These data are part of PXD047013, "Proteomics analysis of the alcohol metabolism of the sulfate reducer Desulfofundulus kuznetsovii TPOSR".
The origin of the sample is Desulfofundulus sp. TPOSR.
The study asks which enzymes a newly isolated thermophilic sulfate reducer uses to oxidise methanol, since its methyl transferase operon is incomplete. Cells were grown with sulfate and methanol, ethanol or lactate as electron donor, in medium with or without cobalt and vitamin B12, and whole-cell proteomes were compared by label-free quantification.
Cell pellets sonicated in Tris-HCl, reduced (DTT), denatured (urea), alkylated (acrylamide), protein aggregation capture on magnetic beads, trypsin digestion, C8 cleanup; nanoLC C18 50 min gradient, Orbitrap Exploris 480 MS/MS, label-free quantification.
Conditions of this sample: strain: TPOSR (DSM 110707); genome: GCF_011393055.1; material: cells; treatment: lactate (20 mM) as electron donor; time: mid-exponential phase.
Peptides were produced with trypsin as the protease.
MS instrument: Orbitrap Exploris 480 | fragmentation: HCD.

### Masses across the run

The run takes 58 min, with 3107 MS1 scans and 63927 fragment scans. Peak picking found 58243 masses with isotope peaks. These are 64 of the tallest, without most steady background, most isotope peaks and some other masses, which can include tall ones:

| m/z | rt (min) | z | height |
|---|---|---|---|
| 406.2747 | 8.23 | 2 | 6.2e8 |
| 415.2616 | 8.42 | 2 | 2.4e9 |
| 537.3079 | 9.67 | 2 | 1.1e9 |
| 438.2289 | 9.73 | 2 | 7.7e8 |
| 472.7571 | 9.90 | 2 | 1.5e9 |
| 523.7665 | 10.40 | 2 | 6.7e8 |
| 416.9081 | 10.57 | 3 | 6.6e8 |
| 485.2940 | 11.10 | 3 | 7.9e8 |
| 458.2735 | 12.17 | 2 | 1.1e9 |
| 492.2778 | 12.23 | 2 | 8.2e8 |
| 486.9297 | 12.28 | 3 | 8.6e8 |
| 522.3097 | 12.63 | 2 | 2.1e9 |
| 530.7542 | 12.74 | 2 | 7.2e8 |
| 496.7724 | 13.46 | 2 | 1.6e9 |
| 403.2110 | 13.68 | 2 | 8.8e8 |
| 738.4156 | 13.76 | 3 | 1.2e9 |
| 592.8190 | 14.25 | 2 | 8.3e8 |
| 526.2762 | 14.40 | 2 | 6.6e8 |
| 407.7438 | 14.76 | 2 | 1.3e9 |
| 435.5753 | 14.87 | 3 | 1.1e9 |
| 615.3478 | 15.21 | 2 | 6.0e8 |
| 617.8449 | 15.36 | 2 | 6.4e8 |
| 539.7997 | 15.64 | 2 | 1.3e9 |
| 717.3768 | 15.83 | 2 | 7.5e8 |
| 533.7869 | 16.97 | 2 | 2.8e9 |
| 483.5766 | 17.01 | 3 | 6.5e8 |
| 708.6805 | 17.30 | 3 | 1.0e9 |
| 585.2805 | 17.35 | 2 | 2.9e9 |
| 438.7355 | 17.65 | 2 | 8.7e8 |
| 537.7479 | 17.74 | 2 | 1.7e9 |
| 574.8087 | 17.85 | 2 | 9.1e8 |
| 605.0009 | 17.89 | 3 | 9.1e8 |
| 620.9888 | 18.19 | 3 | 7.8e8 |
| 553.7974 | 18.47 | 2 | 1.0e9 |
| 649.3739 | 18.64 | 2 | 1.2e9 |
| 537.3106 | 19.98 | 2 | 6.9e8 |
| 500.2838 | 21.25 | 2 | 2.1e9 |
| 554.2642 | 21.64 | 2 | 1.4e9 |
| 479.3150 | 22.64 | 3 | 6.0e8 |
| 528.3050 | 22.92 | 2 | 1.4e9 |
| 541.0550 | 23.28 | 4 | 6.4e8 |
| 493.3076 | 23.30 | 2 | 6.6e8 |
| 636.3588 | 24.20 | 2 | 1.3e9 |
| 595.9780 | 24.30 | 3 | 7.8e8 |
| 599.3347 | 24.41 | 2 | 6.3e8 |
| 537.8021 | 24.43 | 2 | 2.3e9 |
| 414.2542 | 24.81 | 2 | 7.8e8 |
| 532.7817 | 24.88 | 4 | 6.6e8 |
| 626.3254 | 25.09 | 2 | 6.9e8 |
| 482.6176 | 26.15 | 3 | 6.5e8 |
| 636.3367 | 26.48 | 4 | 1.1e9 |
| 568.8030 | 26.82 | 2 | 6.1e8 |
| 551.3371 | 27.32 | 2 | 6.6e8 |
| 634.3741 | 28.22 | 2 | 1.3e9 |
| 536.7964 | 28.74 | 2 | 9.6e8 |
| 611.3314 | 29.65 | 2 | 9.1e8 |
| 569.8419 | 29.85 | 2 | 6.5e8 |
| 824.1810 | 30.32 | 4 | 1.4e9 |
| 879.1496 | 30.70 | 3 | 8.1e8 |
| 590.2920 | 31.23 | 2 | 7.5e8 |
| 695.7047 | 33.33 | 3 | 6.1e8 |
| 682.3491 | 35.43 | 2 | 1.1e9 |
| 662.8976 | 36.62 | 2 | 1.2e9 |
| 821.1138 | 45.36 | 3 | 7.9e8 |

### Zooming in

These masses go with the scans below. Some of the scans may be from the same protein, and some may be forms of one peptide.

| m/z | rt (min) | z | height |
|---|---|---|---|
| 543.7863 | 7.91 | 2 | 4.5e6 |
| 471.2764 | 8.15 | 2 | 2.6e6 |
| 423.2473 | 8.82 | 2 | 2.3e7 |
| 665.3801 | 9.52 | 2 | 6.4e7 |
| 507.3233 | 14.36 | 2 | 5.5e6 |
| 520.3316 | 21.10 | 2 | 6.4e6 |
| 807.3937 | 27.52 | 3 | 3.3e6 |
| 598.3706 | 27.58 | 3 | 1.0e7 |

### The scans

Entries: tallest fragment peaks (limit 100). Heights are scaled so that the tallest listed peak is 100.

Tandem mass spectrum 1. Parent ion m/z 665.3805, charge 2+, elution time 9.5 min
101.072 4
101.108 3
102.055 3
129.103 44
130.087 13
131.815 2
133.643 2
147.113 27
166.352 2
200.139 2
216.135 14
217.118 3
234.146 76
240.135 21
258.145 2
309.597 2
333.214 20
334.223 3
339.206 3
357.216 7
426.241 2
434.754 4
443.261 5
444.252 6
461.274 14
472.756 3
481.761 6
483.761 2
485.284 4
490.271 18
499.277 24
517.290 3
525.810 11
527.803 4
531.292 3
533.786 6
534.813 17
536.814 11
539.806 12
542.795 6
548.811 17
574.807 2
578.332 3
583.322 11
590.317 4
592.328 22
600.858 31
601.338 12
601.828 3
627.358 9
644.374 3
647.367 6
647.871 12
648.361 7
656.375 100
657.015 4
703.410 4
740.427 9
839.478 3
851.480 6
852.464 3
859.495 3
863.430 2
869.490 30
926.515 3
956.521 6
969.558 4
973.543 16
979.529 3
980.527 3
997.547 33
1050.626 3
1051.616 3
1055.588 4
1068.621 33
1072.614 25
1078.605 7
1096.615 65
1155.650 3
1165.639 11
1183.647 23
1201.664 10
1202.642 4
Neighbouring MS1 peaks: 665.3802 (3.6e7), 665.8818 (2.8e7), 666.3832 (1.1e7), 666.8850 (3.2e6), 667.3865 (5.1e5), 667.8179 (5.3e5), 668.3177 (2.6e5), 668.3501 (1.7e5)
Candidate peptides:
1. EKVNRLEQVSK 99%
Annotated peaks: {"147.113": "y1", "234.146": "y2", "333.214": "y3", "461.274": "y4", "590.317": "y5", "859.495": "y7", "973.543": "y8", "1072.614": "y9", "536.814": "y9(2+)", "600.858": "y10(2+)", "258.145": "b2", "357.216": "b3", "627.358": "b5", "869.490": "b7", "997.547": "b8", "499.277": "b8(2+)", "1096.615": "b9", "548.811": "b9(2+)", "1183.647": "b10", "592.328": "b10(2+)", "129.103": "y1-H2O", "130.087": "y1-NH3", "216.135": "y2-H2O", "217.118": "y2-NH3", "443.261": "y4-H2O", "444.252": "y4-NH3", "956.521": "y8-NH3", "1055.588": "y9-NH3", "527.803": "y9-H2O(2+)", "240.135": "b2-H2O", "339.206": "b3-H2O", "851.480": "b7-H2O", "852.464": "b7-NH3", "426.241": "b7-H2O(2+)", "979.529": "b8-H2O", "980.527": "b8-NH3", "490.271": "b8-H2O(2+)", "1078.605": "b9-H2O", "539.806": "b9-H2O(2+)", "1165.639": "b10-H2O", "583.322": "b10-H2O(2+)", "102.055": "a1", "969.558": "a8", "1068.621": "a9", "1155.650": "a10", "656.375": "precursor-H2O(2+)", "101.072": "Imm-Q", "101.108": "Imm-K"}

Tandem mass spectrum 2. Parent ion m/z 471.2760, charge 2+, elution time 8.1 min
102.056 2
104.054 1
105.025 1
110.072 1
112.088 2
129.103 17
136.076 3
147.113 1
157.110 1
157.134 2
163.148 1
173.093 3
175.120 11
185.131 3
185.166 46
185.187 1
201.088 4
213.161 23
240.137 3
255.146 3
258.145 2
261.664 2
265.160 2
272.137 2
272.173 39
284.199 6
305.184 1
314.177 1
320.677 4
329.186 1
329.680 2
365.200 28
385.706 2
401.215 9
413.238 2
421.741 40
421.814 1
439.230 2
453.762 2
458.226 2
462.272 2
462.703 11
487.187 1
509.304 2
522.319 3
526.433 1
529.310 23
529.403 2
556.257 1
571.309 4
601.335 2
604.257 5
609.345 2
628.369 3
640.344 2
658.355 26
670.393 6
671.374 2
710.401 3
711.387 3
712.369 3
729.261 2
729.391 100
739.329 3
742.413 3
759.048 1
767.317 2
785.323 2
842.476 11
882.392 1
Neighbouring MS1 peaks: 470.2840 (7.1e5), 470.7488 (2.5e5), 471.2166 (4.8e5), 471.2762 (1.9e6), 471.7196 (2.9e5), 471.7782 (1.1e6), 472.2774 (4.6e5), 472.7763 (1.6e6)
Candidate peptides:
1. VLAEKEPR 99%
Annotated peaks: {"175.120": "y1", "272.173": "y2", "401.215": "y3", "529.310": "y4", "265.160": "y4(2+)", "658.355": "y5", "329.680": "y5(2+)", "729.391": "y6", "365.200": "y6(2+)", "842.476": "y7", "421.741": "y7(2+)", "213.161": "b2", "284.199": "b3", "413.238": "b4", "157.110": "y1-H2O", "255.146": "y2-NH3", "640.344": "y5-H2O", "320.677": "y5-H2O(2+)", "711.387": "y6-H2O", "712.369": "y6-NH3", "185.166": "a2", "462.272": "precursor-H2O(2+)", "157.134": "int LA-CO", "173.093": "int AE-CO", "185.131": "int LA", "201.088": "int AE", "240.137": "int EK-H2O", "258.145": "int EK", "458.226": "int AEKE", "102.056": "Imm-E", "112.088": "Imm-R-NH3"}

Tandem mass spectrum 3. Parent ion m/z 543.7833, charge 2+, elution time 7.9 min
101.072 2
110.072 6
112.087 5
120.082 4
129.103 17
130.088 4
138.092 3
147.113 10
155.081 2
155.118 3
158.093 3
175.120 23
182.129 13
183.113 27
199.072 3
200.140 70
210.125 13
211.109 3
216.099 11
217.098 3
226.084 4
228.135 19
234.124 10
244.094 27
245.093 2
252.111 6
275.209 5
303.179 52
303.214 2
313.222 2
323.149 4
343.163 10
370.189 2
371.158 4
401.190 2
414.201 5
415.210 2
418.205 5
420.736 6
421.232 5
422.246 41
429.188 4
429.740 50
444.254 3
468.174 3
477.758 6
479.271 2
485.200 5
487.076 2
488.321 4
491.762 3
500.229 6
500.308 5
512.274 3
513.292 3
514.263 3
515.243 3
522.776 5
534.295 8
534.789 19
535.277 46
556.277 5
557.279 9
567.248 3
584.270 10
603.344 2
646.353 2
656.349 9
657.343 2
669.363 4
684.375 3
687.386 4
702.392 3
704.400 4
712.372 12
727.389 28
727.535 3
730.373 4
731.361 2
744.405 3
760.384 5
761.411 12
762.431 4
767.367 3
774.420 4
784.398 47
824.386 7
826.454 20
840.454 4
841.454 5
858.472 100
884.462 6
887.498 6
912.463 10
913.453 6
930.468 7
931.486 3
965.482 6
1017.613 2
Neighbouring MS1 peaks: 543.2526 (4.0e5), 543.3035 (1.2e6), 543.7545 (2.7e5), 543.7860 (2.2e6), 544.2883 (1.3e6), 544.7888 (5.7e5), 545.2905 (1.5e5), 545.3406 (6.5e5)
Candidate peptides:
1. NEVAVRDGAR 60%
Annotated peaks: {"175.120": "y1", "303.179": "y3", "418.205": "y4", "422.246": "y8(2+)", "244.094": "b2", "343.163": "b3", "414.201": "b4", "669.363": "b6", "784.398": "b7", "912.463": "b9", "158.093": "y1-NH3", "557.279": "y5-NH3", "656.349": "y6-NH3", "727.389": "y7-NH3", "826.454": "y8-NH3", "477.758": "y9-H2O(2+)", "226.084": "b2-H2O", "767.367": "b7-NH3", "824.386": "b8-NH3", "216.099": "a2", "884.462": "a9", "534.789": "precursor-H2O(2+)", "535.277": "precursor-NH3(2+)", "112.087": "Imm-R-NH3"}

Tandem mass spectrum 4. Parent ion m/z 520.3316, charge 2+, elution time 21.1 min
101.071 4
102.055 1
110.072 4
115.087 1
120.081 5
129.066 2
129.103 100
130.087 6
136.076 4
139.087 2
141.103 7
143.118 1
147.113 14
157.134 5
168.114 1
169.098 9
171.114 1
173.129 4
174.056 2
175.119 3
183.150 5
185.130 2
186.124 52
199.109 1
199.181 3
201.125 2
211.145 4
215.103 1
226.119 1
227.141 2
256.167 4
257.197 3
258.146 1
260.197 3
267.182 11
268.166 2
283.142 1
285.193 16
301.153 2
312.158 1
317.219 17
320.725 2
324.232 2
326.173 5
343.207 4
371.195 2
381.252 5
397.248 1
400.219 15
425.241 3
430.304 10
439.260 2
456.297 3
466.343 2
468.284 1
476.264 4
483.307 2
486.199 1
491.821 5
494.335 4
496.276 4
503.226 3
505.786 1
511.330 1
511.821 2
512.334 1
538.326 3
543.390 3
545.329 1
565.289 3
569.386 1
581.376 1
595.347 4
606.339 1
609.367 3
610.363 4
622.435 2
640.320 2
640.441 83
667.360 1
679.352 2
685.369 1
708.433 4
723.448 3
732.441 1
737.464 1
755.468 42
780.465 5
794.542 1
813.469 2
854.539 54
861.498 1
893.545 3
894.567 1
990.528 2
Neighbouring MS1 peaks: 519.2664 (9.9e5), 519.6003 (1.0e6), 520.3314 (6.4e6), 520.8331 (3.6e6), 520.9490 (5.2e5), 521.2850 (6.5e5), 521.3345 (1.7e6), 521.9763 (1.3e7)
Candidate peptides:
1. GKVDPLIGLK 99%
Annotated peaks: {"147.113": "y1", "260.197": "y2", "317.219": "y3", "430.304": "y4", "543.390": "y5", "640.441": "y6", "320.725": "y6(2+)", "755.468": "y7", "854.539": "y8", "491.821": "y9(2+)", "186.124": "b2", "285.193": "b3", "400.219": "b4", "610.363": "b6", "723.448": "b7", "780.465": "b8", "893.545": "b9", "129.103": "y1-H2O", "130.087": "y1-NH3", "737.464": "y7-H2O", "483.307": "y9-NH3(2+)", "168.114": "b2-H2O", "169.098": "b2-NH3", "267.182": "b3-H2O", "268.166": "b3-NH3", "257.197": "a3", "511.330": "precursor-H2O(2+)", "511.821": "precursor-NH3(2+)", "143.118": "int IG-CO", "171.114": "int IG", "183.150": "int PL-CO", "211.145": "int PL", "215.103": "int VD", "312.158": "int VDP", "324.232": "int PLI", "326.173": "int DPL", "381.252": "int PLIG", "425.241": "int VDPL", "494.335": "int PLIGL"}

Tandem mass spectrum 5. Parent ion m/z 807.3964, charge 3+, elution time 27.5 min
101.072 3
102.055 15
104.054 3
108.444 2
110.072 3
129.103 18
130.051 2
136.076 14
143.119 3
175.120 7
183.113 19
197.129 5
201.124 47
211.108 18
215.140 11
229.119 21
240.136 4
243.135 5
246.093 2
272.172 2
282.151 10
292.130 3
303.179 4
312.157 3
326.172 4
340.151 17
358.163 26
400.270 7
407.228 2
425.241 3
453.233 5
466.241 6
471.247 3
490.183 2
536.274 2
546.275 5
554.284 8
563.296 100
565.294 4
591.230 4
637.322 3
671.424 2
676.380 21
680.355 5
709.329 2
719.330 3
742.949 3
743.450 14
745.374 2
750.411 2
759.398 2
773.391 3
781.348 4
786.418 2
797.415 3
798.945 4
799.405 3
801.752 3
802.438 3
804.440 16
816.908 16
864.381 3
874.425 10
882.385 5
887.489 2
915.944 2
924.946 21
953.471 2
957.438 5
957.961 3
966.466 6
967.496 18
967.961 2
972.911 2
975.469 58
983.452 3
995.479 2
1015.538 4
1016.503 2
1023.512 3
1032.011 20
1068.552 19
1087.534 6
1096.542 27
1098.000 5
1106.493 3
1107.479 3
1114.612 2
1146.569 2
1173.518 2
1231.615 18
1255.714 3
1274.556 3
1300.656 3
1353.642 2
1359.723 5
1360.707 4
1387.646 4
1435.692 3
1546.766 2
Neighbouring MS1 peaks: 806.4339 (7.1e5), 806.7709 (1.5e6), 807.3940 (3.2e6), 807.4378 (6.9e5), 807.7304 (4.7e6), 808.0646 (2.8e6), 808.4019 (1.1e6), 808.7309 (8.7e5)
Candidate peptides:
1. EVEITTDSGEKYTYQIPYGAR 99%
Annotated peaks: {"175.120": "y1", "303.179": "y3", "466.241": "y4", "563.296": "y5", "282.151": "y5(2+)", "676.380": "y6", "804.440": "y7", "967.496": "y8", "1068.552": "y9", "1231.615": "y10", "1359.723": "y11", "680.355": "y11(2+)", "773.391": "y13(2+)", "816.908": "y14(2+)", "874.425": "y15(2+)", "924.946": "y16(2+)", "975.469": "y17(2+)", "1032.011": "y18(2+)", "1096.542": "y19(2+)", "229.119": "b2", "358.163": "b3", "471.247": "b4", "546.275": "y5-NH3", "915.944": "y16-H2O(2+)", "966.466": "y17-H2O(2+)", "1087.534": "y19-H2O(2+)", "211.108": "b2-H2O", "340.151": "b3-H2O", "453.233": "b4-H2O", "554.284": "b5-H2O", "864.381": "b15-NH3(2+)", "102.055": "a1", "201.124": "a2", "197.129": "int IT-H2O", "215.140": "int IT", "243.135": "int EI", "292.130": "int YQ", "101.072": "Imm-Q", "136.076": "Imm-Y"}

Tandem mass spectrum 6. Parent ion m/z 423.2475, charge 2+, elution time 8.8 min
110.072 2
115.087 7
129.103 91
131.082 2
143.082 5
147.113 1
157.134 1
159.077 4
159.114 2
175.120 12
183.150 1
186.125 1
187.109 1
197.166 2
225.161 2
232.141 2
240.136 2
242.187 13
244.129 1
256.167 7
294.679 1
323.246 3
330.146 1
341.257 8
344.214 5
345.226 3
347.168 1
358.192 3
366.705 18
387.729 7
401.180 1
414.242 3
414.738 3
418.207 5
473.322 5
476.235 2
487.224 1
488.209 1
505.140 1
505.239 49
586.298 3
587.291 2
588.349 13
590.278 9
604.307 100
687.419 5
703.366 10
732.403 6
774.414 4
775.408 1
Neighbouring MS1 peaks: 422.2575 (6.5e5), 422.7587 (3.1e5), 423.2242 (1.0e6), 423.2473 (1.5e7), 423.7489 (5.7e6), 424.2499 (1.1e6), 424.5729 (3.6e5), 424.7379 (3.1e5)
Candidate peptides:
1. LKVSAGDR 99%
Annotated peaks: {"175.120": "y1", "347.168": "y3", "418.207": "y4", "505.239": "y5", "604.307": "y6", "732.403": "y7", "366.705": "y7(2+)", "242.187": "b2", "341.257": "b3", "330.146": "y3-NH3", "401.180": "y4-NH3", "487.224": "y5-H2O", "488.209": "y5-NH3", "586.298": "y6-H2O", "358.192": "y7-NH3(2+)", "225.161": "b2-NH3", "323.246": "b3-H2O", "414.242": "precursor-H2O(2+)", "414.738": "precursor-NH3(2+)", "131.082": "int SA-CO", "159.077": "int SA", "159.114": "int VS-CO", "187.109": "int VS"}

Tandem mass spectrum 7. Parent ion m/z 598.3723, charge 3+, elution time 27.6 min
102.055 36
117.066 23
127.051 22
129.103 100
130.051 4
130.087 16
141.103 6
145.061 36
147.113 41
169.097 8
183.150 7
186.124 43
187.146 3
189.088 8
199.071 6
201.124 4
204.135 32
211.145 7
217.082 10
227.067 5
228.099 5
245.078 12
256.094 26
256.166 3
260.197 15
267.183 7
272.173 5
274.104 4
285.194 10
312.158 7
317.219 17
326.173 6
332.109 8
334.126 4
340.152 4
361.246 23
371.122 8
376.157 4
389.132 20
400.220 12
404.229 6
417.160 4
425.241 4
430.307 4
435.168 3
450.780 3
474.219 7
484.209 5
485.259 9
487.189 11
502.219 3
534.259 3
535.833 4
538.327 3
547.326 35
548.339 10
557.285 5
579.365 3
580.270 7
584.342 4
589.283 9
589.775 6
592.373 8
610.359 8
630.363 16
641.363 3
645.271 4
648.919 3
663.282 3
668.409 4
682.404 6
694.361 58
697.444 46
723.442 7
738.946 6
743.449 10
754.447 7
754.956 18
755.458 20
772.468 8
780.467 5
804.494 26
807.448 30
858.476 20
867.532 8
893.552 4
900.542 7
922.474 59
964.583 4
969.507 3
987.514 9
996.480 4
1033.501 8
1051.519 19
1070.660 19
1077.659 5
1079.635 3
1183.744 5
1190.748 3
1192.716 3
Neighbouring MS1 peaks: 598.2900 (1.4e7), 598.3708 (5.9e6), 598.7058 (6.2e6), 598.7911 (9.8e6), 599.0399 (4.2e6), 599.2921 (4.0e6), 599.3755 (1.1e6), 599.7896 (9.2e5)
Relative to scan 4, this peptide measures about 753.45 Da heavier. Recurring here: that scan's b2, b3, b4, b6, b7, b8, b9 and y1. Shifted by that mass, divided by the ion's charge: scan 4's y3 to 1070.660 (y10 here), y4 to 1183.744 (y11 here), y6(2+) to 697.444 (y13(2+) here).
Candidate peptides:
1. GKVDPLIGLKENVIIGK 99%
Annotated peaks: {"147.113": "y1", "204.135": "y2", "317.219": "y3", "430.307": "y4", "450.780": "y8(2+)", "1070.660": "y10", "535.833": "y10(2+)", "1183.744": "y11", "592.373": "y11(2+)", "648.919": "y12(2+)", "697.444": "y13(2+)", "754.956": "y14(2+)", "804.494": "y15(2+)", "579.365": "y16(3+)", "186.124": "b2", "285.194": "b3", "400.220": "b4", "610.359": "b6", "723.442": "b7", "780.467": "b8", "893.552": "b9", "682.404": "b13(2+)", "738.946": "b14(2+)", "129.103": "y1-H2O", "130.087": "y1-NH3", "754.447": "y7-H2O", "169.097": "b2-NH3", "267.183": "b3-H2O", "312.158": "int VDP", "326.173": "int DPL", "425.241": "int VDPL", "102.055": "Imm-E", "755.458": "y14(2+) isotope"}
Apparently also in the isolation window: GSEDIM[Oxidation]WTIK (2+), giving b2 145.061, y2 260.197, b3 274.104, y3 361.246, b4 389.132, b5 502.219, y4 547.326, y5 694.361, y6 807.448, y7 922.474, y8 1051.519

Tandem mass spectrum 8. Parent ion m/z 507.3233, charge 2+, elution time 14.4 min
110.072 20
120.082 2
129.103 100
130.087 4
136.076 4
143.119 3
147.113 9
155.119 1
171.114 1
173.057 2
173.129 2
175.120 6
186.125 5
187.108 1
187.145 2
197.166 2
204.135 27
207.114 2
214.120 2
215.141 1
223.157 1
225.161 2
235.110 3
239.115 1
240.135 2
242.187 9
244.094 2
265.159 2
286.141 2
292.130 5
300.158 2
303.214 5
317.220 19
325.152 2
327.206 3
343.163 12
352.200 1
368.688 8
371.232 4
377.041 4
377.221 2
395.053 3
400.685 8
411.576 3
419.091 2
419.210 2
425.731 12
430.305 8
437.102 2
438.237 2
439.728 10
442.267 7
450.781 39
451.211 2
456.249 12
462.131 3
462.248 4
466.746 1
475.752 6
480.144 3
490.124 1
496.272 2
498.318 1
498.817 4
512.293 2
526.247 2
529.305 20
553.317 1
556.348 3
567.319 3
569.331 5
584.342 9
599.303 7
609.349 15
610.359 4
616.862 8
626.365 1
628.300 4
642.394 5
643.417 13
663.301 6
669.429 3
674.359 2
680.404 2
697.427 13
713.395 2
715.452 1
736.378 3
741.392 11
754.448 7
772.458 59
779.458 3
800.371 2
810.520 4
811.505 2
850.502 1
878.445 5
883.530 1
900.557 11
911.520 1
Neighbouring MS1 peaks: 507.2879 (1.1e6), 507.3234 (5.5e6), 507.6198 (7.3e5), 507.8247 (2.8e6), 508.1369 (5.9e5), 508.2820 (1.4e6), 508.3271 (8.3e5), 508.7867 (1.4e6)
Compared with scan 7, this peptide measures about 779.46 Da lighter. Recurring here: scan 7's y1, y2, y3, y4 and y8(2+).
Candidate peptides:
1. LKENVIIGK 99%
Annotated peaks: {"147.113": "y1", "204.135": "y2", "317.220": "y3", "430.305": "y4", "643.417": "y6", "772.458": "y7", "900.557": "y8", "450.781": "y8(2+)", "242.187": "b2", "371.232": "b3", "584.342": "b5", "697.427": "b6", "129.103": "y1-H2O", "130.087": "y1-NH3", "186.125": "y2-H2O", "187.108": "y2-NH3", "754.448": "y7-H2O", "883.530": "y8-NH3", "442.267": "y8-NH3(2+)", "225.161": "b2-NH3", "567.319": "b5-NH3", "680.404": "b6-NH3", "850.502": "b8-NH3", "556.348": "a5", "669.429": "a6", "498.318": "precursor-H2O(2+)", "325.152": "int ENV-H2O", "327.206": "int NVI", "343.163": "int ENV", "456.249": "int ENVI"}

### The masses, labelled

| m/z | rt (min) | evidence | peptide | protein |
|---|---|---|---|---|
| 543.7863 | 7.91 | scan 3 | NEVAVRDGAR (uncertain) | secE, if the peptide is right |
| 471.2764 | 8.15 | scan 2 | VLAEKEPR | TIGR02677 family protein (A0A1M6IP85) |
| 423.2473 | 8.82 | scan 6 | LKVSAGDR | rpoC |
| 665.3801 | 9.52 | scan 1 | EKVNRLEQVSK | secE |
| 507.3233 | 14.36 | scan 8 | LKENVIIGK | rpoC |
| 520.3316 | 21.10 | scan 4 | GKVDPLIGLK | rpoC |
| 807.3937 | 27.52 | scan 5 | EVEITTDSGEKYTYQIPYGAR | rpoC |
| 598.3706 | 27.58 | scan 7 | GKVDPLIGLKENVIIGK | rpoC |

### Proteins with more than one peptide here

- Scans 4, 5, 6, 7 and 8: 5 peptides of DNA-directed RNA polymerase subunit beta' (rpoC, A0A1M6LZ86, Desulfofundulus thermosubterraneus). These scans cover residues 944-972 and 1108-1124 of its 1169 residues.